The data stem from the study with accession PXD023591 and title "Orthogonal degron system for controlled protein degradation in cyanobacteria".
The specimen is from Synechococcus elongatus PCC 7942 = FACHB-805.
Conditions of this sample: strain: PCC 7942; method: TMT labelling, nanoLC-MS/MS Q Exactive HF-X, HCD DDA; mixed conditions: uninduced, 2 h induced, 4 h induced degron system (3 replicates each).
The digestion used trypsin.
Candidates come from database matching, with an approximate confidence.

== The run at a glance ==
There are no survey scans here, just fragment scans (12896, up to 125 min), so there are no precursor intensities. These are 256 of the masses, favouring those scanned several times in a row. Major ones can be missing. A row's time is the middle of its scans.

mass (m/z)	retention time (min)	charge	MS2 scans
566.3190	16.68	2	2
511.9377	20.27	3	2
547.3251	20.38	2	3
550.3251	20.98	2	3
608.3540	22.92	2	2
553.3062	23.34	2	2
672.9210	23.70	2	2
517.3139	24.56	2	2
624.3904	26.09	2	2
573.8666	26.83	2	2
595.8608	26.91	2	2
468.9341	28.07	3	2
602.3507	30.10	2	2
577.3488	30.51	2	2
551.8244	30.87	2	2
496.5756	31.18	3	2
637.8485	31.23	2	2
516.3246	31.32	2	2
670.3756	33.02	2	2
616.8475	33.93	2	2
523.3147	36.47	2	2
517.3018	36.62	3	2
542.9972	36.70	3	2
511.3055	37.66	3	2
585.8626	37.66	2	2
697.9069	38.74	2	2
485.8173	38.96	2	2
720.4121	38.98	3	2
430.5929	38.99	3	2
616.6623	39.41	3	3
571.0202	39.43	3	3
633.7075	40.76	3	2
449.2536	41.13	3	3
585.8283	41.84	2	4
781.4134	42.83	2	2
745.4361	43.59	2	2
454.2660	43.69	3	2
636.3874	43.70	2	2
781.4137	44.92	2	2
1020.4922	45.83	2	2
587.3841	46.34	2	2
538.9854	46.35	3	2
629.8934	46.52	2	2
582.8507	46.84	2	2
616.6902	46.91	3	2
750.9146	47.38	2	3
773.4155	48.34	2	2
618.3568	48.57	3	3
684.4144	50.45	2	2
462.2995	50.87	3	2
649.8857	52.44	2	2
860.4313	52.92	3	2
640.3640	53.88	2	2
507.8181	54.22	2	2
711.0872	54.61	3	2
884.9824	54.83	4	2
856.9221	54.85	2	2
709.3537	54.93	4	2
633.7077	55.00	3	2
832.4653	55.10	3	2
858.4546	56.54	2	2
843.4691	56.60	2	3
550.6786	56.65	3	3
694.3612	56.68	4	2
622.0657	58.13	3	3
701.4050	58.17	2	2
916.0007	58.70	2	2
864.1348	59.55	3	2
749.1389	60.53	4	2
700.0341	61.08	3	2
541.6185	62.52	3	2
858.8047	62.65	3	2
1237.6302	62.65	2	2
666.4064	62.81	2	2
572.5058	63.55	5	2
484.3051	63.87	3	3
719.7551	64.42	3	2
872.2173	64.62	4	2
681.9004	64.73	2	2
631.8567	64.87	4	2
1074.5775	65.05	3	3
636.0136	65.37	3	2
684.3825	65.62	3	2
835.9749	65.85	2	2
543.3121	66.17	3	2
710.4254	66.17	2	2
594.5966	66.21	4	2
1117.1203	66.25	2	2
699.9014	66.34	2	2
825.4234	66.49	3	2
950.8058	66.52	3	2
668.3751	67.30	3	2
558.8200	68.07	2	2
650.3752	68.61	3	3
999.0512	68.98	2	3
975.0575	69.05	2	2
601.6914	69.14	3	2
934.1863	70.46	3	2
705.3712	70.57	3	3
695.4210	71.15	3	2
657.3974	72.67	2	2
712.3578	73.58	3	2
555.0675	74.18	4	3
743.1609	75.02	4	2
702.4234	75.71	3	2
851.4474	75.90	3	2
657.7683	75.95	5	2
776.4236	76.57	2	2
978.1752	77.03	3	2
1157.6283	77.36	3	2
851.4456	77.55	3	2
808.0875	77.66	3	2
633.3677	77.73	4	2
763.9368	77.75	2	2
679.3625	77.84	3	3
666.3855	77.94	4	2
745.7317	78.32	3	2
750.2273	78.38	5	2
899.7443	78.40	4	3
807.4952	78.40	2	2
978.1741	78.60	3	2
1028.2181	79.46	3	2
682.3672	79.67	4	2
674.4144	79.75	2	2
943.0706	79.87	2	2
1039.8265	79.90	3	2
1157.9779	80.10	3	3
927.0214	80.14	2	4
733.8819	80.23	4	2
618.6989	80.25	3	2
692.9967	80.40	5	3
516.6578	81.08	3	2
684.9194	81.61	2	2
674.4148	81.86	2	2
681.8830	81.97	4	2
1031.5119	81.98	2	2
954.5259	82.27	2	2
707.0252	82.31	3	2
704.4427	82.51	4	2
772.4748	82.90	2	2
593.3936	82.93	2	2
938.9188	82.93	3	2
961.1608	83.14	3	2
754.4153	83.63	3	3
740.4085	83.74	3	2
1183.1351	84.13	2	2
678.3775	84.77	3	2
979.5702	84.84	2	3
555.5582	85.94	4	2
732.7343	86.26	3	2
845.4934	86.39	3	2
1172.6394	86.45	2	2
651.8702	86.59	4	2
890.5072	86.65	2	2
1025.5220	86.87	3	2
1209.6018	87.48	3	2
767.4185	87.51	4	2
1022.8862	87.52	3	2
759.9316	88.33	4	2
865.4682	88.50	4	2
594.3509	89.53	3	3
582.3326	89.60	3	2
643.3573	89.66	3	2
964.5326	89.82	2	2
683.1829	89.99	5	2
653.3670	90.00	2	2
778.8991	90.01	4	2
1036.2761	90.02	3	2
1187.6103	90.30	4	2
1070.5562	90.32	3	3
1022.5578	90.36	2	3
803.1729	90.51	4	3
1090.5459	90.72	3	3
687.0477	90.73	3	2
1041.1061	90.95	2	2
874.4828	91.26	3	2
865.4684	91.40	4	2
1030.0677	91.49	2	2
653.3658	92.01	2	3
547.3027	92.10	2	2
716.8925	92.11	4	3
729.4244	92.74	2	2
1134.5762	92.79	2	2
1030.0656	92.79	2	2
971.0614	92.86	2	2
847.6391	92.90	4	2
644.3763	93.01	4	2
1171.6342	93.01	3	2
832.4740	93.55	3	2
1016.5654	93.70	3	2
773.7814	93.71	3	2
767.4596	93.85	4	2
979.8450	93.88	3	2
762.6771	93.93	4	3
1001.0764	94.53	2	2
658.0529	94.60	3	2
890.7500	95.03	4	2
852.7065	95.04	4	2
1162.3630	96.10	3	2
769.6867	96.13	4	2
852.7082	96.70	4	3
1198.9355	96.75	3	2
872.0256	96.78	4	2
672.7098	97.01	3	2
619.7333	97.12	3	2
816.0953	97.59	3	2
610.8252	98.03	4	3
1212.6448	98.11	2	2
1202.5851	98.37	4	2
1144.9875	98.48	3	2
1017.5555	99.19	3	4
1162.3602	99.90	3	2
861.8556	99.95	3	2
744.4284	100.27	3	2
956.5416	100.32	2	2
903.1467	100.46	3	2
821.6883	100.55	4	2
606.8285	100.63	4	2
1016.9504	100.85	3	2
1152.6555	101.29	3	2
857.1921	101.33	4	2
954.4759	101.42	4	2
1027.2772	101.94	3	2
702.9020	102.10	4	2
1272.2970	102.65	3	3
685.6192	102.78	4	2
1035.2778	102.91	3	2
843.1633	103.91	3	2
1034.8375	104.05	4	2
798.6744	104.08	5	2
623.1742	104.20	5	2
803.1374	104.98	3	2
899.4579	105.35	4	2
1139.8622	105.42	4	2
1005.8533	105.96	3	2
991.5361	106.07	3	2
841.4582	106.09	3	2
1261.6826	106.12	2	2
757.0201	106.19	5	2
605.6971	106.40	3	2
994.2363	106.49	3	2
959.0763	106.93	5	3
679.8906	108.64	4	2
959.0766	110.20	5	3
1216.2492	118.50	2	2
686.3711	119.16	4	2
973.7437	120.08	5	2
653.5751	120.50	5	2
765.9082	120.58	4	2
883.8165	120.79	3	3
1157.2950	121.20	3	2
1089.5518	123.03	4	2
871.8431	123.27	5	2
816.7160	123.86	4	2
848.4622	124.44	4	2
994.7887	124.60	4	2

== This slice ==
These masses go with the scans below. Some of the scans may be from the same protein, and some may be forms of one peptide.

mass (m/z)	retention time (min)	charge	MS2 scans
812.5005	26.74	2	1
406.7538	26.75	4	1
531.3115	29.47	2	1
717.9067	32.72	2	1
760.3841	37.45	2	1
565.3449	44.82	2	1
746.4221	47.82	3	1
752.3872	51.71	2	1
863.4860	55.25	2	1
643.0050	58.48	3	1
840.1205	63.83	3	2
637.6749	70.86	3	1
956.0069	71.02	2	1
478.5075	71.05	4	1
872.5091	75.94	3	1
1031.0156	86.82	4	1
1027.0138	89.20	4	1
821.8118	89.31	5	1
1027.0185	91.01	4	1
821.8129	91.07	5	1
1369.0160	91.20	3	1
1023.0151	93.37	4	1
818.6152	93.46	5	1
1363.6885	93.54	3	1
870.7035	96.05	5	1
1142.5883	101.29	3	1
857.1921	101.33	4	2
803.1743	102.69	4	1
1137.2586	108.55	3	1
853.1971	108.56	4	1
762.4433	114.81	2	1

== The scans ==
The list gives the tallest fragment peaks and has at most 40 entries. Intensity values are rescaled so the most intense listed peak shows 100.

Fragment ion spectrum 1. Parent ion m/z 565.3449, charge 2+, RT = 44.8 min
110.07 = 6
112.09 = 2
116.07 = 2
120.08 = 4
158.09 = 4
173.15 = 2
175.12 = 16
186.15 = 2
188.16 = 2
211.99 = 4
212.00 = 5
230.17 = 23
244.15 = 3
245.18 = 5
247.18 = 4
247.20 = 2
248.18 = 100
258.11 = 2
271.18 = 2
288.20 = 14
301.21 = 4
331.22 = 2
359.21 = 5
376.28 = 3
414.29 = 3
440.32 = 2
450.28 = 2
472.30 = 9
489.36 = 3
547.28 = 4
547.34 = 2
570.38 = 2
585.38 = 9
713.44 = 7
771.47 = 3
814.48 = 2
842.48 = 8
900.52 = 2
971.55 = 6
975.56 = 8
Peak identities: 230.17: whole tag; 175.12: y1; 288.20: y2; 472.30: b2; 585.38: b3; 842.48: b5; 713.44: b4; 359.21: b1; 158.09: y1-NH3; 771.47: y6; 271.18: y2-NH3; 814.48: a5; 331.22: a1; 112.09: Imm-R-NH3
Best hit: [TMT6plex]-ELIQEIR [very strong]

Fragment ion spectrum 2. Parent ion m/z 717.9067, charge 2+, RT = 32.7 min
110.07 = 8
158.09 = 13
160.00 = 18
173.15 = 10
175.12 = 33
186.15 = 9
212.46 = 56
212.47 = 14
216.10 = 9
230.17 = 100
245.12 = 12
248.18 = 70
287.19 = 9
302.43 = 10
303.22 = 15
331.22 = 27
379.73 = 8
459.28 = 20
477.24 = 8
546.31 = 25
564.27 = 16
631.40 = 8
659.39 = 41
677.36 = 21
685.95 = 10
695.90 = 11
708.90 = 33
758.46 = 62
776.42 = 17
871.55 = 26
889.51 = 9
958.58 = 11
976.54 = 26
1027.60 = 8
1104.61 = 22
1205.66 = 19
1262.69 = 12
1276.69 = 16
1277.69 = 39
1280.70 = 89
Peak identities: 230.17: whole tag; 758.46: b5; 659.39: b4; 708.90: parent-H2O^2+; 175.12: y1; 331.22: b1; 871.55: b6; 976.54: y9; 546.31: b3; 1104.61: y10; 677.36: y6; 459.28: b2; 776.42: y7; 564.27: y5; 303.22: a1; 158.09: y1-NH3; 245.12: y2-NH3; 958.58: b7; 216.10: int QS; 889.51: y8; 477.24: y4; 1027.60: b8-H2O; 631.40: a4
Best hit: [TMT6plex]-TQSLVISSQSR [very strong]

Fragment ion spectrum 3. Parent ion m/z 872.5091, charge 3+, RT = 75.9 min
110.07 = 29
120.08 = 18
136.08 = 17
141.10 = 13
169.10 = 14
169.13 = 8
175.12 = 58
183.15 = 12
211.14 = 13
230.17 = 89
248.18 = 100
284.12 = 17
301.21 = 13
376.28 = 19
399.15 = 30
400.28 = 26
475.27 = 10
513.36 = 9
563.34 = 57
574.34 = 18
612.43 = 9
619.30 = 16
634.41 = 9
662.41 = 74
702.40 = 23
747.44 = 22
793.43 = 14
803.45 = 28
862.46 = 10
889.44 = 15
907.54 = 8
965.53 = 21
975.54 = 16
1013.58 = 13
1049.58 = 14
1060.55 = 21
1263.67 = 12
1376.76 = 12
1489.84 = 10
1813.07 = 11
Peak identities: 230.17: whole tag; 175.12: y1; 803.45: b6; 702.40: b5; 574.34: b4; 619.30: y5; 1013.58: b8; 1263.67: y9; 1376.76: y10; 1813.07: y14; 475.27: b3; 1489.84: y11
Best hit: [TMT6plex]-STGVQTPIILLTAK[TMT6plex]DEISDR [very strong]

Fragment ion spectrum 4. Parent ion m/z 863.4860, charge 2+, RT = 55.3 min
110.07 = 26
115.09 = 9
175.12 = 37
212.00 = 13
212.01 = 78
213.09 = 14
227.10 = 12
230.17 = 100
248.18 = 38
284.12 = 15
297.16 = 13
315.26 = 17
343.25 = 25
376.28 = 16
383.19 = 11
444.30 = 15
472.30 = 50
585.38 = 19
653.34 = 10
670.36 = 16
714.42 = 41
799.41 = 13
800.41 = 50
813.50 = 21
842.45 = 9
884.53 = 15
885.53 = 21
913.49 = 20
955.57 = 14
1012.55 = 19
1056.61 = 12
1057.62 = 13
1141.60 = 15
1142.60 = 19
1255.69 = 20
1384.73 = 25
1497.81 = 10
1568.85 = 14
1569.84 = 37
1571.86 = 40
Peak identities: 230.17: whole tag; 472.30: b2; 714.42: b4; 175.12: y1; 343.25: b1; 813.50: b5; 913.49: y9; 585.38: b3; 1142.60: y11 13C; 1012.55: y10; 315.26: a1; 670.36: y6; 1141.60: y11; 884.53: b6; 444.30: a2; 955.57: b7; 1057.62: b8 13C; 297.16: int PAQ; 1056.61: b8; 653.34: y6-NH3; 842.45: y8
Best hit: [TMT6plex]-LELEVAATPAQQAR [very strong]

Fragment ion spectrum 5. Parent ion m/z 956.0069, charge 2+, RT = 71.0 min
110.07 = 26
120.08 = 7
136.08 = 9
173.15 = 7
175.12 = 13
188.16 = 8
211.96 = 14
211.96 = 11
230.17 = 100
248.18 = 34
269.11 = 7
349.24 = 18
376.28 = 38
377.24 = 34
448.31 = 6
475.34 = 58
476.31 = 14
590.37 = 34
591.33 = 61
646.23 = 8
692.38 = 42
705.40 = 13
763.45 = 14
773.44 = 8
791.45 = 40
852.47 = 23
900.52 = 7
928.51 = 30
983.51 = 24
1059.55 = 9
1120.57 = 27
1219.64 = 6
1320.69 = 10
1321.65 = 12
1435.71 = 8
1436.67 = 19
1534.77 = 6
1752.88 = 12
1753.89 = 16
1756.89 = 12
Peak identities: 230.17: whole tag; 591.33: b3; 475.34: y2; 692.38: b4; 791.45: b5; 376.28: y1; 377.24: b1; 590.37: y3; 928.51: b6; 1120.57: y7; 110.07: Imm-H; 983.51: y6; 852.47: y5; 1436.67: b10; 349.24: a1; 763.45: a5; 476.31: b2; 705.40: y4; 1321.65: b9; 1320.69: y9; 1059.55: b7; 773.44: b5-H2O; 1435.71: y10; 900.52: a6; 269.11: int HM; 120.08: Imm-F; 1219.64: y8; 448.31: a2; 1534.77: y11
Best hit: [TMT6plex]-FVDTVHMFDDVK[TMT6plex] [very strong]

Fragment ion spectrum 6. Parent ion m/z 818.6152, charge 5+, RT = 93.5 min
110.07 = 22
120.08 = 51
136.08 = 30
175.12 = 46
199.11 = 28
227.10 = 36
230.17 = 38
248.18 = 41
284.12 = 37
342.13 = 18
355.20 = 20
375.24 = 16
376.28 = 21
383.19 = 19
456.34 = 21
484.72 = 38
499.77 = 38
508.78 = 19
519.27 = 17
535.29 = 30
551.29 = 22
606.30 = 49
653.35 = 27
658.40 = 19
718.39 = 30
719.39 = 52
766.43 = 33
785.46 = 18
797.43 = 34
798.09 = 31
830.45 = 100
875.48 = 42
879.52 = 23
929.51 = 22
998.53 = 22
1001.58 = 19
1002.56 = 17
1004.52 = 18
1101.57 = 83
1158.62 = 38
Peak identities: 830.45: b6; 1101.57: y11; 719.39: y7; 120.08: Imm-F; 606.30: y6; 175.12: y1; 875.48: y9; 230.17: whole tag; 1158.62: b10; 284.12: int PEG; 227.10: int PE; 199.11: int PE-CO; 998.53: b8-H2O; 110.07: Imm-H; 929.51: b7; 551.29: y11^2+; 456.34: b2; 383.19: int PEGV; 658.40: b4; 1004.52: y10; 519.27: y5
Best hit: [TMT6plex]-LISDGDVSAAISC[Carbamidomethyl]GFAGTNTHALMGIGAAPEGVISAAAMR [strong]

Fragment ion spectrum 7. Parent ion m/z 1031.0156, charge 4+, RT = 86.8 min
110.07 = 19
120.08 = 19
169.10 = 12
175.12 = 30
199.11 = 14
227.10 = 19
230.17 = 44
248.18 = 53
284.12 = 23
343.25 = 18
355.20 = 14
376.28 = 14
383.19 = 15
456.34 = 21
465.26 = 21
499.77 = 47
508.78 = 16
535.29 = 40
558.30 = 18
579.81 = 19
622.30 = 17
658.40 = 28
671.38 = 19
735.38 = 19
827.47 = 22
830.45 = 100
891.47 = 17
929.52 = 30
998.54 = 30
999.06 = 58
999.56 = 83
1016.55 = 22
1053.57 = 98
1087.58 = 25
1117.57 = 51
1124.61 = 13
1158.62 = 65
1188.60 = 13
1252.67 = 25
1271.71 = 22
Relative to scan 6, this peptide measures about 31.99 Da heavier. Recurring here: that scan's b2, b4, b6, b7, b10 and y1.
Peak identities: 830.45: b6; 1053.57: y11-CH4SO; 1158.62: b10; 1117.57: y11; 230.17: whole tag; 175.12: y1; 998.54: b8-H2O; 929.52: b7; 658.40: b4; 1087.58: b9; 1252.67: y14-CH4SO; 284.12: int PEG; 1271.71: b11; 1016.55: b8; 827.47: y9-CH4SO; 456.34: b2; 735.38: y7; 120.08: Imm-F; 110.07: Imm-H; 227.10: int PE; 671.38: y7-CH4SO; 558.30: y6-CH4SO; 343.25: b1; 622.30: y6; 891.47: y9; 383.19: int PEGV; 199.11: int PE-CO; 1124.61: y12-CH4SO; 1188.60: y12; 169.10: int AP
Best hit: [TMT6plex]-LISDGDVSAAISC[Carbamidomethyl]GFAGTNTHALM[Oxidation]GIGAAPEGVISAAAM[Oxidation]R [strong]

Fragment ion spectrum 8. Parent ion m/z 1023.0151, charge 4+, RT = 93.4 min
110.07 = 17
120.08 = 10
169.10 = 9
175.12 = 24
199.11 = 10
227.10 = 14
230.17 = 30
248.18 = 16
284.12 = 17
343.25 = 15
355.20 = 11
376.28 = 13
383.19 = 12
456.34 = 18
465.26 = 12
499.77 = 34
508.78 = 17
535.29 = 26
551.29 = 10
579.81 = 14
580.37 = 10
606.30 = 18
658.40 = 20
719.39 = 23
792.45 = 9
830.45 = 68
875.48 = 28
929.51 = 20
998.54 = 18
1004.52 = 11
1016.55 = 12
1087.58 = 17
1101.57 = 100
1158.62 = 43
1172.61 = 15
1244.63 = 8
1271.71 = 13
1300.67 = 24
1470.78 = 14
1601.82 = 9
Same neutral mass as scan 6, in a different charge state and at about the same time. The peaks in common include scan 6's b10, y1, y6, y7, y9, y10, y11 and y11^2+.
Peak identities: 1101.57: y11; 830.45: b6; 1158.62: b10; 230.17: whole tag; 875.48: y9; 175.12: y1; 1300.67: y14; 719.39: y7; 929.51: b7; 658.40: b4; 456.34: b2; 606.30: y6; 998.54: b8-H2O; 1087.58: b9; 284.12: int PEG; 110.07: Imm-H; 1172.61: y12; 343.25: b1; 1470.78: y16; 227.10: int PE; 1271.71: b11; 383.19: int PEGV; 1016.55: b8; 1004.52: y10; 199.11: int PE-CO; 551.29: y11^2+; 120.08: Imm-F; 1601.82: y17; 169.10: int AP; 1244.63: b23^2+
Best hit: [TMT6plex]-LISDGDVSAAISC[Carbamidomethyl]GFAGTNTHALMGIGAAPEGVISAAAMR [strong]

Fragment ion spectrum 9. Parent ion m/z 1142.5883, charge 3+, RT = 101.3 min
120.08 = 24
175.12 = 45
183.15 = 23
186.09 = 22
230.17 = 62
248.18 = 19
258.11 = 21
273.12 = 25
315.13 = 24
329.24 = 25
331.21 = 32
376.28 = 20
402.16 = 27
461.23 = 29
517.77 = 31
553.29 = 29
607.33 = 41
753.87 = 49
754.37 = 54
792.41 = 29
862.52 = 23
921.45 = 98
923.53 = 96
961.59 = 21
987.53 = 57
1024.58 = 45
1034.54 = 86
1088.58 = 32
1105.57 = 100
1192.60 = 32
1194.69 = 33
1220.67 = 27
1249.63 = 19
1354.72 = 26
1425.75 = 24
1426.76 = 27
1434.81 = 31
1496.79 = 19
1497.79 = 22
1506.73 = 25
Peak identities: 1105.57: b8; 921.45: b6; 923.53: y9-CH4SO; 1034.54: b7; 230.17: whole tag; 987.53: y9; 1024.58: y10-CH4SO; 175.12: y1; 607.33: b3; 1194.69: y12-CH4SO; 1192.60: b9; 1088.58: y10; 331.21: y3; 792.41: b5; 1426.76: y14-CH4SO 13C; 402.16: int SGQE; 1354.72: y13-CH4SO; 329.24: b1; 273.12: int SGQ; 1506.73: b12; 120.08: Imm-F; 315.13: int ANE; 1425.75: y14-CH4SO; 1497.79: y15-CH4SO 13C; 186.09: int AN; 258.11: int QE; 1496.79: y15-CH4SO; 1249.63: b10
Best hit: [TMT6plex]-VYDANELASGQEVLFAAC[Carbamidomethyl]GITPGLLM[Oxidation]EGVR [strong]

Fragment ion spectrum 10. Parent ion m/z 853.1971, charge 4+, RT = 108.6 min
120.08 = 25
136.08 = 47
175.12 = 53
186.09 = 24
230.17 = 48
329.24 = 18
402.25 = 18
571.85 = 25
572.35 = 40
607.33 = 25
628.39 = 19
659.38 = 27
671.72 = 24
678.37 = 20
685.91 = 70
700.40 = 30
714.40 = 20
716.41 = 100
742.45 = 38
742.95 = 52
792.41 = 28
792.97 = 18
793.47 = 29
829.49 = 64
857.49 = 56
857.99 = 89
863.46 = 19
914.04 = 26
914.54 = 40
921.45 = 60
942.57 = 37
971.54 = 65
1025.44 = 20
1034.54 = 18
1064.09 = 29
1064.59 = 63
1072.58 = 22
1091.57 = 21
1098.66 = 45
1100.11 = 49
Relative to scan 9, this peptide measures about 15.98 Da lighter. Shared peaks include scan 9's b1, b3, b5, b6, b7 and y1. Moved by the same mass: scan 9's y9 to 971.54, y10 to 1072.58.
Peak identities: 971.54: y9; 921.45: b6; 175.12: y1; 230.17: whole tag; 136.08: Imm-Y; 792.41: b5; 120.08: Imm-F; 607.33: b3; 1072.58: y10; 678.37: b4; 329.24: b1; 1034.54: b7
Best hit: [TMT6plex]-VYDANELASGQEVLFAAC[Carbamidomethyl]GITPGLLMEGVR [strong]

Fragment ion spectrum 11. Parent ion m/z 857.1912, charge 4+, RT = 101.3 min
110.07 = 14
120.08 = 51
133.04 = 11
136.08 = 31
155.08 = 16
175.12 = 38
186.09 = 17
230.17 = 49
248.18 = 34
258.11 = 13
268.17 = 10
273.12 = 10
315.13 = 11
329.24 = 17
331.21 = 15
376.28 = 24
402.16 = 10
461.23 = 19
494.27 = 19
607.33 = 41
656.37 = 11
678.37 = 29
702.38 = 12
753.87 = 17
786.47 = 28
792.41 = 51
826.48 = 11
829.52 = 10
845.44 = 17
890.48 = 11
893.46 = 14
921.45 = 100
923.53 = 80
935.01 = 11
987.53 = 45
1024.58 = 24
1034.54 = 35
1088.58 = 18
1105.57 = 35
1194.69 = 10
Same neutral mass as scan 9, in a different charge state and at about the same time. Shared peaks include scan 9's b5, b6, b7, b8, y1, y3, y9 and y10.
Peak identities: 921.45: b6; 923.53: y9-CH4SO; 792.41: b5; 120.08: Imm-F; 230.17: whole tag; 987.53: y9; 607.33: b3; 175.12: y1; 1034.54: b7; 1105.57: b8; 136.08: Imm-Y; 678.37: b4; 1024.58: y10-CH4SO; 494.27: y9^2+; 1088.58: y10; 329.24: b1; 186.09: int AN; 155.08: int PG; 331.21: y3; 893.46: a6; 258.11: int QE; 826.48: y8-CH4SO; 133.04: Imm-C(cam); 890.48: y8; 656.37: y6-CH4SO; 315.13: int ANE; 1194.69: y12-CH4SO; 268.17: int PGL; 402.16: int SGQE; 273.12: int SGQ
Best hit: [TMT6plex]-VYDANELASGQEVLFAAC[Carbamidomethyl]GITPGLLM[Oxidation]EGVR [strong]

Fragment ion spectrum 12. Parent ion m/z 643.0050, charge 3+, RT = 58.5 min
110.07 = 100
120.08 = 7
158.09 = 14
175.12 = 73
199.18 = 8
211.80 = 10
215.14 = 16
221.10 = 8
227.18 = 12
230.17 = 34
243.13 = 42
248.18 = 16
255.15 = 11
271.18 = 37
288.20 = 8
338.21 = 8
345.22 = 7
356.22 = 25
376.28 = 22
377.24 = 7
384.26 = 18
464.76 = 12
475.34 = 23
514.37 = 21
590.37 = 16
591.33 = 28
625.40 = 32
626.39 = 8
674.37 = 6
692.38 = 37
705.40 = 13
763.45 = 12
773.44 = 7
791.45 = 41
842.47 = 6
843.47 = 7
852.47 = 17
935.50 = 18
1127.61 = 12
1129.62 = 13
Compared with scan 5, this peptide measures about 15.99 Da heavier. Recurring here: that scan's b3, b4, b5, y1, y2, y3, y4 and y5.
Peak identities: 110.07: Imm-H; 791.45: b5; 692.38: b4; 230.17: whole tag; 591.33: b3; 475.34: y2; 376.28: y1; 935.50: y6-CH4SO; 852.47: y5; 590.37: y3; 705.40: y4; 763.45: a5; 464.76: b6^2+; 773.44: b5-H2O; 377.24: b1; 120.08: Imm-F; 674.37: b4-H2O
Best hit: [TMT6plex]-FVDTVHM[Oxidation]FDDVK[TMT6plex] [very strong]

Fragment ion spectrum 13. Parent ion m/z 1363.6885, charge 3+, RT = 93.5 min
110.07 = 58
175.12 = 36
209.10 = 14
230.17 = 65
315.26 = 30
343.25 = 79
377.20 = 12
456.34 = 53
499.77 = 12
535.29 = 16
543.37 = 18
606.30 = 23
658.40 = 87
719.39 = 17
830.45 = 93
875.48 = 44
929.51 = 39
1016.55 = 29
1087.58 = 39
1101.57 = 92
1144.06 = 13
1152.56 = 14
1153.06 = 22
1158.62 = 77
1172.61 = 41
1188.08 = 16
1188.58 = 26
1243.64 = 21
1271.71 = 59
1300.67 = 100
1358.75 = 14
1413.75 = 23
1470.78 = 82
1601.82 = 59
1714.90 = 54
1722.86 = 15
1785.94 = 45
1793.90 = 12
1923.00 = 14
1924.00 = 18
Same neutral mass as scan 6, in a different charge state and at about the same time. Recurring here: scan 6's b6, b7, b10, y1, y6, y7, y9 and y11.
Peak identities: 1300.67: y14; 830.45: b6; 1101.57: y11; 658.40: b4; 1470.78: y16; 343.25: b1; 1158.62: b10; 230.17: whole tag; 1601.82: y17; 1271.71: b11; 110.07: Imm-H; 1714.90: y18; 456.34: b2; 1785.94: y19; 875.48: y9; 1172.61: y12; 1087.58: b9; 929.51: b7; 175.12: y1; 315.26: a1; 1016.55: b8; 1188.58: b22^2+ 13C; 606.30: y6; 1413.75: y15; 1153.06: b21^2+ 13C; 1243.64: y13; 543.37: b3; 1924.00: y20 13C; 719.39: y7; 1188.08: b22^2+; 1722.86: b15; 1358.75: b12; 209.10: int HA; 1152.56: b21^2+; 1923.00: y20; 1144.06: b21-NH3^2+; 1793.90: b16; 377.20: y3
Best hit: [TMT6plex]-LISDGDVSAAISC[Carbamidomethyl]GFAGTNTHALMGIGAAPEGVISAAAMR [very strong]

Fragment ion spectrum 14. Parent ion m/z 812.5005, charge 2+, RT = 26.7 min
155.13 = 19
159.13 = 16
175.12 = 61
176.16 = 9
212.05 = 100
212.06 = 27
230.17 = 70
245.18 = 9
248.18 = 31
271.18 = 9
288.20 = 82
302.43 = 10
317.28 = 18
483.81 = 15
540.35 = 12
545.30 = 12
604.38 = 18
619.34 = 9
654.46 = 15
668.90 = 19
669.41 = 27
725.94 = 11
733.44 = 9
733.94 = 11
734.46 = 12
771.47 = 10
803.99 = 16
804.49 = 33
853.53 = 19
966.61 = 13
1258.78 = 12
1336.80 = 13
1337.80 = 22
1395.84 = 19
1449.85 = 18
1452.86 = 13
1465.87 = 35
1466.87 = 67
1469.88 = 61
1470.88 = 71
Compared with scan 1, the neutral mass is about 494.31 Da heavier. The peaks in common include scan 1's y1, y2 and y6. Shifted by that mass: that scan's b1 to 853.53 (b3 here), b2 to 966.61 (b4 here), b5 to 1336.80 (b7 here).
Peak identities: 288.20: y2; 230.17: whole tag; 175.12: y1; 669.41: b7^2+ 13C; 1337.80: b7 13C; 668.90: b7^2+; 853.53: b3; 604.38: b6^2+; 803.99: parent-NH3^2+; 483.81: b4^2+; 966.61: b4; 1336.80: b7; 545.30: y4; 540.35: b5^2+; 771.47: y6; 271.18: y2-NH3
Best hit: [TMT6plex]-HK[TMT6plex]ELIQEIR [very strong]

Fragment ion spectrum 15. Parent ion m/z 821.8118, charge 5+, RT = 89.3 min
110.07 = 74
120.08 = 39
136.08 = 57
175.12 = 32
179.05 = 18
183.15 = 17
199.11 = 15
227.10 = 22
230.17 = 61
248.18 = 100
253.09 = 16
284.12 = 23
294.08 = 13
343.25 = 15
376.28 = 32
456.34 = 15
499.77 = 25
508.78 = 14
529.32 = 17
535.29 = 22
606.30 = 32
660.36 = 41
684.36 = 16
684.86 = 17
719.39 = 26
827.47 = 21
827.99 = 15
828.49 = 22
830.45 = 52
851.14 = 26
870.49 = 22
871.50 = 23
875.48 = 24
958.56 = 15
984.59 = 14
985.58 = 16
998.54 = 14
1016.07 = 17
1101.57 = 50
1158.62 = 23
Compared with scan 7, the neutral mass is about 16.01 Da lighter. The peaks in common include that scan's b1, b2, b6, b10 and y1. Moved by the same mass: that scan's y7 to 719.39, y9 to 875.48, y11 to 1101.57.
Peak identities: 110.07: Imm-H; 230.17: whole tag; 830.45: b6; 1101.57: y11; 120.08: Imm-F; 606.30: y6; 175.12: y1; 719.39: y7; 875.48: y9; 1158.62: b10; 284.12: int PEG; 343.25: b1; 456.34: b2; 998.54: b8-H2O
Best hit: [TMT6plex]-LISDGDVSAAISC[Carbamidomethyl]GFAGTNTHALM[Oxidation]GIGAAPEGVISAAAMR [weak]

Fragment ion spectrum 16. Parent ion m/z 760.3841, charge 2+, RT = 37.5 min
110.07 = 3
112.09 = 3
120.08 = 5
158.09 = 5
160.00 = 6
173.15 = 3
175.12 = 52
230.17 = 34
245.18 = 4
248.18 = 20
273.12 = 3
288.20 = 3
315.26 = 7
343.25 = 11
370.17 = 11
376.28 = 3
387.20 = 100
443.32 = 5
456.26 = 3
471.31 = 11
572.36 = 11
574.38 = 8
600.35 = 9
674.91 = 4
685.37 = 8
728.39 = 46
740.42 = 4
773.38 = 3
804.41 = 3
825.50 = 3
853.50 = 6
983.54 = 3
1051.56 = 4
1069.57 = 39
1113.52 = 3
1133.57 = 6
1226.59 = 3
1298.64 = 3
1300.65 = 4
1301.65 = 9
Peak identities: 387.20: y3; 175.12: y1; 728.39: parent-CH4SO^2+; 1069.57: b8-CH4SO; 230.17: whole tag; 370.17: y3-NH3; 572.36: a3; 471.31: b2; 343.25: b1; 600.35: b3; 315.26: a1; 1133.57: b8; 853.50: b6-CH4SO; 443.32: a2; 158.09: y1-NH3; 740.42: b5-CH4SO; 1113.52: y10-CH4SO; 273.12: y2-NH3; 773.38: y7; 112.09: Imm-R-NH3; 804.41: b5
Best hit: [TMT6plex]-LQEM[Oxidation]GITDPDR [very strong]

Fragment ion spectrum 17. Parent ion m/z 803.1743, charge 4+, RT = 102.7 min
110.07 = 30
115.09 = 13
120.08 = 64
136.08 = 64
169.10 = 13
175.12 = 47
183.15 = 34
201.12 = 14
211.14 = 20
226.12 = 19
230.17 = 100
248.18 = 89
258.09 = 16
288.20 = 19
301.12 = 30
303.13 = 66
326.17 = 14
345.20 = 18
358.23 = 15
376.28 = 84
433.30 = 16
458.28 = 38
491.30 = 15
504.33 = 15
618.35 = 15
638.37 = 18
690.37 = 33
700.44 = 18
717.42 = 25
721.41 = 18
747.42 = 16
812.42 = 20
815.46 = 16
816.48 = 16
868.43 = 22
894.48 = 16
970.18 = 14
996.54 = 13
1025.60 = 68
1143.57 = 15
Peak identities: 230.17: whole tag; 1025.60: y9; 136.08: Imm-Y; 175.12: y1; 458.28: b2; 812.42: b5; 226.12: int GPA; 288.20: y2; 700.44: y6; 815.46: y7; 1143.57: b8; 326.17: int PID; 996.54: b7
Best hit: [TMT6plex]-EVPPC[Carbamidomethyl]LAM[Oxidation]PC[Carbamidomethyl]PSYGPALVPIDAVIELR [strong]

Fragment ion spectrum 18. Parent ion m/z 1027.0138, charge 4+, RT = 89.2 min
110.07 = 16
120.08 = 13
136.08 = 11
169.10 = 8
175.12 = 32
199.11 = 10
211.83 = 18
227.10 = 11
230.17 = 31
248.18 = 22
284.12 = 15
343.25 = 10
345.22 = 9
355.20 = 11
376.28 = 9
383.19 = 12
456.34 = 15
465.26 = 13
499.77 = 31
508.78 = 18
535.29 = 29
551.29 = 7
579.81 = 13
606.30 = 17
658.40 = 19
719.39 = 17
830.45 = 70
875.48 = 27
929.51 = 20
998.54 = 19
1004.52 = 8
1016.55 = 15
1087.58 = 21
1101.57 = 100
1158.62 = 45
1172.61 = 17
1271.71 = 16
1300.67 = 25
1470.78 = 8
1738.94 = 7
Against scan 7, the neutral mass is about 16.01 Da lighter. Shared peaks include that scan's b4, b6, b7, b8, b9, b10, b11 and y1. Shifted by that mass: scan 7's y6 to 606.30, y7 to 719.39, y9 to 875.48, y11 to 1101.57, y12 to 1172.61.
Peak identities: 1101.57: y11; 830.45: b6; 1158.62: b10; 175.12: y1; 230.17: whole tag; 875.48: y9; 1300.67: y14; 1087.58: b9; 929.51: b7; 998.54: b8-H2O; 658.40: b4; 719.39: y7; 1172.61: y12; 606.30: y6; 1271.71: b11; 110.07: Imm-H; 456.34: b2; 284.12: int PEG; 1016.55: b8; 120.08: Imm-F; 383.19: int PEGV; 227.10: int PE; 199.11: int PE-CO; 343.25: b1; 1470.78: y16; 1004.52: y10; 169.10: int AP; 551.29: y11^2+
Best hit: [TMT6plex]-LISDGDVSAAISC[Carbamidomethyl]GFAGTNTHALM[Oxidation]GIGAAPEGVISAAAMR [strong]

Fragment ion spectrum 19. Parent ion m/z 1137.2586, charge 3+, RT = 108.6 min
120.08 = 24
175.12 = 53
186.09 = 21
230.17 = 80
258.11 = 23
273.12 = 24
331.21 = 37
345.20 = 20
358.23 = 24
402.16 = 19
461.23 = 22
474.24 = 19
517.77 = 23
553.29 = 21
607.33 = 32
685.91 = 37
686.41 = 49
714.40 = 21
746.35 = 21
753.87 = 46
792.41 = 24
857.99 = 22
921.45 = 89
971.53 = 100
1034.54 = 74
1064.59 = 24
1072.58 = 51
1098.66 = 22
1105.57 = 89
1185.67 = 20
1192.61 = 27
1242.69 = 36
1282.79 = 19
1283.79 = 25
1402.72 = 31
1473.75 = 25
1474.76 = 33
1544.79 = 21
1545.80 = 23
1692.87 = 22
Same neutral mass as scan 10, at another charge and at about the same time. The peaks in common include scan 10's b3, b5, b6, b7, y1, y9 and y10.
Peak identities: 971.53: y9; 1105.57: b8; 921.45: b6; 230.17: whole tag; 1034.54: b7; 175.12: y1; 1072.58: y10; 331.21: y3; 1242.69: y12; 1474.76: y14 13C; 607.33: b3; 1402.72: y13; 1192.61: b9; 1473.75: y14; 120.08: Imm-F; 792.41: b5; 273.12: int SGQ; 1545.80: y15 13C; 258.11: int QE; 1544.79: y15; 186.09: int AN; 1185.67: y11; 402.16: int SGQE
Best hit: [TMT6plex]-VYDANELASGQEVLFAAC[Carbamidomethyl]GITPGLLMEGVR [very strong]

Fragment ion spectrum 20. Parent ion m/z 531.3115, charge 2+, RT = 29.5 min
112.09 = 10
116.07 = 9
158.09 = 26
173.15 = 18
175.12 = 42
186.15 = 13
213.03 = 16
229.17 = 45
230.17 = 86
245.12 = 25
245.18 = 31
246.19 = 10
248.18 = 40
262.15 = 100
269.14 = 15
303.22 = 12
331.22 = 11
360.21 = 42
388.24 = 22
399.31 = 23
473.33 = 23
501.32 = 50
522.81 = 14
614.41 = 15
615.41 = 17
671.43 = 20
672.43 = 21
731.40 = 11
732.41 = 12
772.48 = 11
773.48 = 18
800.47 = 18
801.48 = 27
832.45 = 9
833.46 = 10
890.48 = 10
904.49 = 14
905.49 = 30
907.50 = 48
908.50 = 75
Peak identities: 262.15: y2; 230.17: whole tag; 501.32: b3; 175.12: y1; 158.09: y1-NH3; 245.12: y2-NH3; 473.33: a3; 388.24: b2; 671.43: b5; 800.47: b6; 614.41: b4; 303.22: a1; 331.22: b1; 731.40: y7; 772.48: a6; 112.09: Imm-R-NH3
Best hit: [TMT6plex]-TGLIGESR [very strong]

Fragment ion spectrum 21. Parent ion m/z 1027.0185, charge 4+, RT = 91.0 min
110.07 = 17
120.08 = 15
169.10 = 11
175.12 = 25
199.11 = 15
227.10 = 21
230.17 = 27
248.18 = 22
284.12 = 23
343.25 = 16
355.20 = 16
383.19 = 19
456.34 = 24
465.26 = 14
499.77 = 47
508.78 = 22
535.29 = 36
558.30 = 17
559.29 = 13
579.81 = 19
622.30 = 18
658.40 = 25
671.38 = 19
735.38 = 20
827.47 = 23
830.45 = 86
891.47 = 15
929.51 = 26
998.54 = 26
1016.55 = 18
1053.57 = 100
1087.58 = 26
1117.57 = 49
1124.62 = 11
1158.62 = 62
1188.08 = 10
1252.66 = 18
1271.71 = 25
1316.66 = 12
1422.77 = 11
The same precursor as scan 18, but 2 min later. A modification may sit on another residue here, which would move the fragments between the two sites. The peaks in common include scan 18's b4, b6, b7, b8, b9, b10, b11 and y1.
Peak identities: 1053.57: y11-CH4SO; 830.45: b6; 1158.62: b10; 1117.57: y11; 230.17: whole tag; 998.54: b8-H2O; 929.51: b7; 1087.58: b9; 1271.71: b11; 175.12: y1; 658.40: b4; 456.34: b2; 827.47: y9-CH4SO; 284.12: int PEG; 227.10: int PE; 735.38: y7; 383.19: int PEGV; 671.38: y7-CH4SO; 1252.66: y14-CH4SO; 1016.55: b8; 622.30: y6; 110.07: Imm-H; 558.30: y6-CH4SO; 343.25: b1; 199.11: int PE-CO; 891.47: y9; 120.08: Imm-F; 559.29: y11^2+; 1316.66: y14; 169.10: int AP; 1422.77: y16-CH4SO; 1188.08: b22^2+
Best hit: [TMT6plex]-LISDGDVSAAISC[Carbamidomethyl]GFAGTNTHALMGIGAAPEGVISAAAM[Oxidation]R [strong]

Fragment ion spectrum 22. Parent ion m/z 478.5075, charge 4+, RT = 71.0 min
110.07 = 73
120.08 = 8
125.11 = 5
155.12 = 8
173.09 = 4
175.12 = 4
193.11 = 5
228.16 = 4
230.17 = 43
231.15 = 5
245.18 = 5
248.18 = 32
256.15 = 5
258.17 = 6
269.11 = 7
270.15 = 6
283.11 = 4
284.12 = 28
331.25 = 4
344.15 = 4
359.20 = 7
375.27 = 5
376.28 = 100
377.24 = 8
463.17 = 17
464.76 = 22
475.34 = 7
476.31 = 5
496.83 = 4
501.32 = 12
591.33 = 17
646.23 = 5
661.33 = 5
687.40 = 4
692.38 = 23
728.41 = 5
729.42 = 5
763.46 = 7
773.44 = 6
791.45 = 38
Same neutral mass as scan 5, in a different charge state and at about the same time. Shared peaks include that scan's b1, b2, b3, b4, b5, y1 and y2.
Peak identities: 376.28: y1; 110.07: Imm-H; 230.17: whole tag; 791.45: b5; 692.38: b4; 464.76: b6^2+; 591.33: b3; 120.08: Imm-F; 377.24: b1; 763.46: a5; 475.34: y2; 269.11: int HM; 773.44: b5-H2O; 476.31: b2; 661.33: b9^2+
Best hit: [TMT6plex]-FVDTVHMFDDVK[TMT6plex] [very strong]

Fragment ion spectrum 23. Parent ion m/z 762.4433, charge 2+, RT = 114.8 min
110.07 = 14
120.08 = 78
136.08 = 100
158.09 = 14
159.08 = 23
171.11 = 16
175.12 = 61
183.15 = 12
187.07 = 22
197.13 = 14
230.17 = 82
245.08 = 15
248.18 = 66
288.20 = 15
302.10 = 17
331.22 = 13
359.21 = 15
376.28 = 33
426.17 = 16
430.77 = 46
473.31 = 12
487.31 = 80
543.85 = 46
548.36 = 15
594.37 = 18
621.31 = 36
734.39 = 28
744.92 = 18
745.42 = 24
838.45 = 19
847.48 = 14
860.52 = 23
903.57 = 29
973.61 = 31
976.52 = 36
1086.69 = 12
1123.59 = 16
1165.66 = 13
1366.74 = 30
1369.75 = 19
Peak identities: 230.17: whole tag; 120.08: Imm-F; 175.12: y1; 621.31: b3; 976.52: b6; 903.57: y7; 734.39: b4; 1123.59: b7; 548.36: y4; 288.20: y2; 359.21: b1; 847.48: b5; 158.09: y1-NH3; 1165.66: y9; 331.22: a1
Best hit: [TMT6plex]-EFDLLEFLLR [very strong]

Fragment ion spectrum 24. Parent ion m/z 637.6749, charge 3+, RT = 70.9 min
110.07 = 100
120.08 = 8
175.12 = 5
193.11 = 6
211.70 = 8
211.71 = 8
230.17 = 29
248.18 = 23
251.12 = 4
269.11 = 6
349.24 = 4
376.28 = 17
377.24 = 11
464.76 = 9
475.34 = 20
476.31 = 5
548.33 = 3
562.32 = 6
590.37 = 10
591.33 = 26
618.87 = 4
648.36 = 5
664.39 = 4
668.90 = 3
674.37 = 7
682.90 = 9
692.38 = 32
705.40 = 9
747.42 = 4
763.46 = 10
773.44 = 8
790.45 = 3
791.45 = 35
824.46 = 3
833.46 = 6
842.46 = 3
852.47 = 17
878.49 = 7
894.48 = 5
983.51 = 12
Same neutral mass as scan 22, in a different charge state and at about the same time. Shared peaks include scan 22's b1, b2, b3, b4, b5, b6^2+, y1 and y2.
Peak identities: 110.07: Imm-H; 791.45: b5; 692.38: b4; 230.17: whole tag; 591.33: b3; 475.34: y2; 852.47: y5; 376.28: y1; 983.51: y6; 377.24: b1; 763.46: a5; 590.37: y3; 705.40: y4; 464.76: b6^2+; 773.44: b5-H2O; 120.08: Imm-F; 674.37: b4-H2O; 269.11: int HM; 476.31: b2; 664.39: a4; 349.24: a1
Best hit: [TMT6plex]-FVDTVHMFDDVK[TMT6plex] [very strong]

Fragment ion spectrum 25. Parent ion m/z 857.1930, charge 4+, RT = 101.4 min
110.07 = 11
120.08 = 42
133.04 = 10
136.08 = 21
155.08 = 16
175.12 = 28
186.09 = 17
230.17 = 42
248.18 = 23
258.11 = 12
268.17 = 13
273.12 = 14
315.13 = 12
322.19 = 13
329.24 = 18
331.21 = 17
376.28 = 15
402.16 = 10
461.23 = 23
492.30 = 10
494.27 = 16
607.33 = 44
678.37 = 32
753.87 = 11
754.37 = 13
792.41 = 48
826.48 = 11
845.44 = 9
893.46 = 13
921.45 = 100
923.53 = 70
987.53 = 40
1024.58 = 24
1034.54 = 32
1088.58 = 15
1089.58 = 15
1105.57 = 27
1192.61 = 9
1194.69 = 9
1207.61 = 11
Same neutral mass as scan 9, in a different charge state and at about the same time. The peaks in common include scan 9's b6, b7, b8, b9, y1, y3, y9 and y10.
Peak identities: 921.45: b6; 923.53: y9-CH4SO; 792.41: b5; 607.33: b3; 230.17: whole tag; 120.08: Imm-F; 987.53: y9; 678.37: b4; 1034.54: b7; 175.12: y1; 1105.57: b8; 1024.58: y10-CH4SO; 136.08: Imm-Y; 329.24: b1; 186.09: int AN; 331.21: y3; 494.27: y9^2+; 155.08: int PG; 1089.58: y10 13C; 1088.58: y10; 273.12: int SGQ; 268.17: int PGL; 893.46: a6; 258.11: int QE; 315.13: int ANE; 826.48: y8-CH4SO; 402.16: int SGQE; 492.30: b2; 133.04: Imm-C(cam); 1194.69: y12-CH4SO; 1192.61: b9
Best hit: [TMT6plex]-VYDANELASGQEVLFAAC[Carbamidomethyl]GITPGLLM[Oxidation]EGVR [strong]

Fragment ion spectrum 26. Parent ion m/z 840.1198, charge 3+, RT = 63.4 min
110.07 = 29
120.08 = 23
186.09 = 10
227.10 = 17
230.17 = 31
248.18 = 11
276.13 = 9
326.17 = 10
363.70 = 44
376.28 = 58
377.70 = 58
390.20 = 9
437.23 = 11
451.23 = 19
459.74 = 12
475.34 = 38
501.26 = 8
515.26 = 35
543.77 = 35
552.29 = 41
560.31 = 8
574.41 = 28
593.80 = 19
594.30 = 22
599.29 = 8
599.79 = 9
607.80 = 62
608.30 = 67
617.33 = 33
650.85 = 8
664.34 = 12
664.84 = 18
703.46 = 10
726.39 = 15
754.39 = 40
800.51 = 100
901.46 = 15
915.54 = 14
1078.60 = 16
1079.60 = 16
Peak identities: 800.51: y5; 608.30: b9^2+ 13C; 607.80: b9^2+; 377.70: b5^2+; 376.28: y1; 754.39: b5; 475.34: y2; 515.26: b7^2+; 543.77: b8^2+; 617.33: b4; 230.17: whole tag; 110.07: Imm-H; 574.41: y3; 120.08: Imm-F; 451.23: b6^2+; 664.84: b10^2+ 13C; 227.10: int PE; 1079.60: y7 13C; 1078.60: y7; 726.39: a5; 901.46: b6; 915.54: y6; 664.34: b10^2+; 326.17: int PEV; 703.46: y4; 186.09: int QG; 599.79: b9-NH3^2+ 13C; 276.13: int FQ; 390.20: b1; 560.31: b3; 599.29: b9-NH3^2+
Best hit: [TMT6plex]-C[Carbamidomethyl]LGGHFQGQLIYDPEVVK[TMT6plex] [very strong]

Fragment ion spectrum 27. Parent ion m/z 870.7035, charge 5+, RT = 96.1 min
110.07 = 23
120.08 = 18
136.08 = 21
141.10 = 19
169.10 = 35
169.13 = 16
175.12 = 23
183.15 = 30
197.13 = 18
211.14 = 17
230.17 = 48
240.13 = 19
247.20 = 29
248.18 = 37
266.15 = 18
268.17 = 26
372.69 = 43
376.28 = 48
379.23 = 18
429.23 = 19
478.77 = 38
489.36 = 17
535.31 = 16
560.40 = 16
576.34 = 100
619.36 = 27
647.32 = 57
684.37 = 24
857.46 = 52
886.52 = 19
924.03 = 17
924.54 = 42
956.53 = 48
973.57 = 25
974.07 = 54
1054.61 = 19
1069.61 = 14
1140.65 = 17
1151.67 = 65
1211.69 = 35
Peak identities: 576.34: y10^2+; 1151.67: y10; 647.32: b5; 857.46: b7; 376.28: y1; 230.17: whole tag; 956.53: b8; 169.10: int AP; 1211.69: b11; 183.15: int PI-CO; 619.36: y4; 268.17: int PVA; 240.13: int AAP; 1054.61: y9; 886.52: y7; 141.10: int AP-CO; 379.23: int PAPL; 197.13: int PV; 266.15: int PAP; 1140.65: b10; 211.14: int PI; 169.13: int PV-CO; 1069.61: b9
Best hit: [TMT6plex]-GSTGDPIVIAAPTTPVAVAPVPAPLPAPTPAAAPPAGPLGGEK[TMT6plex] [strong]

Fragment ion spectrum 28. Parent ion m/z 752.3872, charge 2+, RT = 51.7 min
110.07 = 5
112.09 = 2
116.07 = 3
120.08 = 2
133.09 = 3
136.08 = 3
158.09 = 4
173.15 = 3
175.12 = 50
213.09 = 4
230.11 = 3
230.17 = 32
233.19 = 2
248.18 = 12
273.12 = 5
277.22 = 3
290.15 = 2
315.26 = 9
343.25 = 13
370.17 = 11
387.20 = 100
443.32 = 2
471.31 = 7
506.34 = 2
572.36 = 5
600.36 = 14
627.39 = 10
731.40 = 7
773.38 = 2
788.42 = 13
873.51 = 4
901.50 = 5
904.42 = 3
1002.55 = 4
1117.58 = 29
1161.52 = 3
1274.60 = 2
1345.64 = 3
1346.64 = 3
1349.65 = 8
Relative to scan 16, the neutral mass is about 15.99 Da lighter. The peaks in common include scan 16's b1, b2, b3, y1, y3 and y7. Moved by the same mass: scan 16's b5 to 788.42, b8 to 1117.58.
Peak identities: 387.20: y3; 175.12: y1; 230.17: whole tag; 1117.58: b8; 600.36: b3; 788.42: b5; 343.25: b1; 370.17: y3-NH3; 315.26: a1; 471.31: b2; 731.40: b4; 273.12: y2-NH3; 901.50: b6; 572.36: a3; 213.09: int DP; 873.51: a6; 1002.55: b7; 158.09: y1-NH3; 904.42: y8; 1161.52: y10; 443.32: a2; 290.15: y2; 112.09: Imm-R-NH3; 773.38: y7
Best hit: [TMT6plex]-LQEMGITDPDR [very strong]

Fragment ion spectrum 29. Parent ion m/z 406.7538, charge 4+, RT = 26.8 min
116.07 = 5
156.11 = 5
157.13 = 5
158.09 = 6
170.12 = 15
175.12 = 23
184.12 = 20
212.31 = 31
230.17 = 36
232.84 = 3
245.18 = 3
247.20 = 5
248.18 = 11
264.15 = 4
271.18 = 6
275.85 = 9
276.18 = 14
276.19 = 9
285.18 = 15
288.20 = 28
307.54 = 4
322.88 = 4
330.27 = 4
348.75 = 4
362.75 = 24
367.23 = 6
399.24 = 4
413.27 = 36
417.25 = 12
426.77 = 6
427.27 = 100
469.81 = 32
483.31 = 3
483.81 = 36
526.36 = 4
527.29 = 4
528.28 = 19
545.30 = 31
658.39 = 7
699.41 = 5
Same neutral mass as scan 14, in a different charge state and at about the same time. Shared peaks include scan 14's b4^2+, y1, y2 and y4.
Peak identities: 427.27: b3^2+; 483.81: b4^2+; 230.17: whole tag; 545.30: y4; 288.20: y2; 362.75: b2^2+; 175.12: y1; 184.12: b1^2+; 528.28: y4-NH3; 285.18: b3^3+; 417.25: y3; 658.39: y5; 271.18: y2-NH3; 367.23: b1; 158.09: y1-NH3; 527.29: y4-H2O; 264.15: y4-H2O^2+; 399.24: y3-H2O; 322.88: b4^3+
Best hit: [TMT6plex]-HK[TMT6plex]ELIQEIR [very strong]

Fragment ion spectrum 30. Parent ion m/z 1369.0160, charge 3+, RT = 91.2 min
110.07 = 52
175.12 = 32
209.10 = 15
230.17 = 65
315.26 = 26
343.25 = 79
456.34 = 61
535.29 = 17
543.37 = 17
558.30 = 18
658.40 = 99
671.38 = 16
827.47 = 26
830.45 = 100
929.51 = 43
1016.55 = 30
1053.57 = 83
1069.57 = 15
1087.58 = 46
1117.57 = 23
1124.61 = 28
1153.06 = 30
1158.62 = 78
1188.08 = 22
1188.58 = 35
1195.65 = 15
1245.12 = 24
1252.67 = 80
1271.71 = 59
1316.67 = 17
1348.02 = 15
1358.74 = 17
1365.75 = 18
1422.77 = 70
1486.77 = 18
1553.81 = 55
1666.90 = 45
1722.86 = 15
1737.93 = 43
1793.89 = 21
The same neutral mass as scan 18, in a different charge state, but 2 min later. A modification may sit on another residue here, which would move the fragments between the two sites. The peaks in common include scan 18's b4, b6, b7, b8, b9, b10, b11 and y1.
Peak identities: 830.45: b6; 658.40: b4; 1053.57: y11-CH4SO; 1252.67: y14-CH4SO; 343.25: b1; 1158.62: b10; 1422.77: y16-CH4SO; 230.17: whole tag; 456.34: b2; 1271.71: b11; 1553.81: y17-CH4SO; 110.07: Imm-H; 1087.58: b9; 1666.90: y18-CH4SO; 929.51: b7; 1737.93: y19-CH4SO; 1188.58: b22^2+ 13C; 175.12: y1; 1016.55: b8; 1124.61: y12-CH4SO; 827.47: y9-CH4SO; 315.26: a1; 1117.57: y11; 1188.08: b22^2+; 1793.89: b16; 1365.75: y15-CH4SO; 558.30: y6-CH4SO; 1486.77: y16; 543.37: b3; 1316.67: y14; 1358.74: b12; 671.38: y7-CH4SO; 1069.57: b9-H2O; 1722.86: b15; 1195.65: y13-CH4SO; 209.10: int HA
Best hit: [TMT6plex]-LISDGDVSAAISC[Carbamidomethyl]GFAGTNTHALMGIGAAPEGVISAAAM[Oxidation]R [strong]

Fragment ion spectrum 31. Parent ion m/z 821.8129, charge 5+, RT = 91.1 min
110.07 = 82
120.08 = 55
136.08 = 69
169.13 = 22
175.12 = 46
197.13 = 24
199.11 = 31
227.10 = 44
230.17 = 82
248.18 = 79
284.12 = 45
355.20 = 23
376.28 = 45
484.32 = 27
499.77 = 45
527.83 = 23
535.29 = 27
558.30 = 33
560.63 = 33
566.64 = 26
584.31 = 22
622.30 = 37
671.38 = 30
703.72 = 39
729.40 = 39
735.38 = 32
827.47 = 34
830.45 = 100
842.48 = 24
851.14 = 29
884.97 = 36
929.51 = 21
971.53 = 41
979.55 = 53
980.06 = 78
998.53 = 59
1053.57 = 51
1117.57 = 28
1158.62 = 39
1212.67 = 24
The same neutral mass as scan 30, in a different charge state and at about the same time. Recurring here: scan 30's b6, b7, b10, y1 and y11.
Peak identities: 830.45: b6; 230.17: whole tag; 110.07: Imm-H; 998.53: b8-H2O; 120.08: Imm-F; 1053.57: y11-CH4SO; 175.12: y1; 284.12: int PEG; 1158.62: b10; 622.30: y6; 827.47: y9-CH4SO; 558.30: y6-CH4SO; 735.38: y7; 671.38: y7-CH4SO; 1117.57: y11; 929.51: b7
Best hit: [TMT6plex]-LISDGDVSAAISC[Carbamidomethyl]GFAGTNTHALMGIGAAPEGVISAAAM[Oxidation]R [weak]

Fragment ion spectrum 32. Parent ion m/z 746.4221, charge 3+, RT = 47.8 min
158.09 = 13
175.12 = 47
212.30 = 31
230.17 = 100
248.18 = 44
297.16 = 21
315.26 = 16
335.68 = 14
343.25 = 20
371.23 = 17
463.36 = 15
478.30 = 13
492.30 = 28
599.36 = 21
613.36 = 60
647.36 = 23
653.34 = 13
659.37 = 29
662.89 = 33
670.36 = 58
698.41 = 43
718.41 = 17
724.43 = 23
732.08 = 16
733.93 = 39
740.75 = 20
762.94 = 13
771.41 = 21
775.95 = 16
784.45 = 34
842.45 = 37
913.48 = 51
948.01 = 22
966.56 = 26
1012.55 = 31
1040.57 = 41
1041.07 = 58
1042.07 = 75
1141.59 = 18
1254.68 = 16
Relative to scan 4, the neutral mass is about 511.29 Da heavier. Recurring here: that scan's b1, y1, y6, y8, y9, y10 and y11.
Peak identities: 230.17: whole tag; 613.36: b9^2+; 670.36: y6; 913.48: y9; 175.12: y1; 698.41: b11^2+; 733.93: b12^2+; 842.45: y8; 784.45: b13^2+; 662.89: b10^2+; 1012.55: y10; 492.30: b7^2+; 966.56: b7-NH3; 724.43: b5-NH3; 948.01: y18^2+; 771.41: y7; 297.16: int PAQ; 343.25: b1; 740.75: parent-NH3^3+; 1141.59: y11; 371.23: b5^2+; 315.26: a1; 1254.68: y12; 335.68: y6^2+; 158.09: y1-NH3; 653.34: y6-NH3
Best hit: [TMT6plex]-IGGQRLELEVAATPAQQAR [very strong]

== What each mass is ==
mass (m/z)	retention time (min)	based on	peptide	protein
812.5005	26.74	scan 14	[TMT6plex]-HK[TMT6plex]ELIQEIR	Synpcc7942_0505
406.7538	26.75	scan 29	[TMT6plex]-HK[TMT6plex]ELIQEIR	Synpcc7942_0505
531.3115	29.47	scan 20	[TMT6plex]-TGLIGESR	Synpcc7942_0505
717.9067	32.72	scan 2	[TMT6plex]-TQSLVISSQSR	Synpcc7942_0505
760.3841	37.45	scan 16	[TMT6plex]-LQEM[Oxidation]GITDPDR	Synpcc7942_0505
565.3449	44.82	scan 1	[TMT6plex]-ELIQEIR	Synpcc7942_0505
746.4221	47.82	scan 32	[TMT6plex]-IGGQRLELEVAATPAQQAR	DUF192 domain-containing protein (Q31ND4)
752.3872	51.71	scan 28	[TMT6plex]-LQEMGITDPDR	Synpcc7942_0505
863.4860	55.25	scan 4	[TMT6plex]-LELEVAATPAQQAR	DUF192 domain-containing protein (Q31ND4)
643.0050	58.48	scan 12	[TMT6plex]-FVDTVHM[Oxidation]FDDVK[TMT6plex]	Synpcc7942_0505
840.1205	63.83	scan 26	[TMT6plex]-C[Carbamidomethyl]LGGHFQGQLIYDPEVVK[TMT6plex]	Synpcc7942_0505
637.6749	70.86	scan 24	[TMT6plex]-FVDTVHMFDDVK[TMT6plex]	Synpcc7942_0505
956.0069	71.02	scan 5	[TMT6plex]-FVDTVHMFDDVK[TMT6plex]	Synpcc7942_0505
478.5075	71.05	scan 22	[TMT6plex]-FVDTVHMFDDVK[TMT6plex]	Synpcc7942_0505
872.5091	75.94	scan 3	[TMT6plex]-STGVQTPIILLTAK[TMT6plex]DEISDR	Two component transcriptional regulator, winged helix family (Q31M16)
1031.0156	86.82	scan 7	[TMT6plex]-LISDGDVSAAISC[Carbamidomethyl]GFAGTNTHALM[Oxidation]GIGAAPEGVISAAAM[Oxidation]R	Synpcc7942_0505
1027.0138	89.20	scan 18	[TMT6plex]-LISDGDVSAAISC[Carbamidomethyl]GFAGTNTHALM[Oxidation]GIGAAPEGVISAAAMR	Synpcc7942_0505
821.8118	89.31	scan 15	[TMT6plex]-LISDGDVSAAISC[Carbamidomethyl]GFAGTNTHALM[Oxidation]GIGAAPEGVISAAAMR (uncertain)	Synpcc7942_0505, if the peptide is right
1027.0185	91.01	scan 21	[TMT6plex]-LISDGDVSAAISC[Carbamidomethyl]GFAGTNTHALMGIGAAPEGVISAAAM[Oxidation]R	Synpcc7942_0505
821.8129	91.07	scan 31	[TMT6plex]-LISDGDVSAAISC[Carbamidomethyl]GFAGTNTHALMGIGAAPEGVISAAAM[Oxidation]R (uncertain)	Synpcc7942_0505, if the peptide is right
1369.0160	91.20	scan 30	[TMT6plex]-LISDGDVSAAISC[Carbamidomethyl]GFAGTNTHALMGIGAAPEGVISAAAM[Oxidation]R	Synpcc7942_0505
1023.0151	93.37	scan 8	[TMT6plex]-LISDGDVSAAISC[Carbamidomethyl]GFAGTNTHALMGIGAAPEGVISAAAMR	Synpcc7942_0505
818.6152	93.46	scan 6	[TMT6plex]-LISDGDVSAAISC[Carbamidomethyl]GFAGTNTHALMGIGAAPEGVISAAAMR	Synpcc7942_0505
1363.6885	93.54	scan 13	[TMT6plex]-LISDGDVSAAISC[Carbamidomethyl]GFAGTNTHALMGIGAAPEGVISAAAMR	Synpcc7942_0505
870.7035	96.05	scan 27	[TMT6plex]-GSTGDPIVIAAPTTPVAVAPVPAPLPAPTPAAAPPAGPLGGEK[TMT6plex]	-
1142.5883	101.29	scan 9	[TMT6plex]-VYDANELASGQEVLFAAC[Carbamidomethyl]GITPGLLM[Oxidation]EGVR	Synpcc7942_0505
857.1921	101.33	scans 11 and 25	[TMT6plex]-VYDANELASGQEVLFAAC[Carbamidomethyl]GITPGLLM[Oxidation]EGVR	Synpcc7942_0505
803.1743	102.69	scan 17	[TMT6plex]-EVPPC[Carbamidomethyl]LAM[Oxidation]PC[Carbamidomethyl]PSYGPALVPIDAVIELR	DUF192 domain-containing protein (Q31ND4)
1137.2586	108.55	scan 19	[TMT6plex]-VYDANELASGQEVLFAAC[Carbamidomethyl]GITPGLLMEGVR	Synpcc7942_0505
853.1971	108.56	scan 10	[TMT6plex]-VYDANELASGQEVLFAAC[Carbamidomethyl]GITPGLLMEGVR	Synpcc7942_0505
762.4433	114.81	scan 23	[TMT6plex]-EFDLLEFLLR	Two component transcriptional regulator, winged helix family (Q31M16)

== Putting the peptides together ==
- Scans 1, 2, 5, 6, 7, 8, 9, 10, 11, 12, 13, 14, 16, 18, 19, 20, 21, 22, 24, 25, 26, 28, 29 and 30: 9 peptides of D-fructose 1,6-bisphosphatase class 2/sedoheptulose 1,7-bisphosphatase (Synpcc7942_0505, Q31QY2). These scans cover residues 179-187, 195-260, 267-307, 315-325 and 329-340 of its 345 residues. Scans 15 and 31 may belong here too.
- Scans 3 and 23: 2 peptides of Two component transcriptional regulator, winged helix family (Synpcc7942_1873, Q31M16). These scans cover residues 70-89 and 156-165 of its 226 residues.
- Scans 4, 17 and 32: 3 peptides of DUF192 domain-containing protein (Synpcc7942_1405, Q31ND4). These scans cover residues 47-65 and 116-142 of its 175 residues.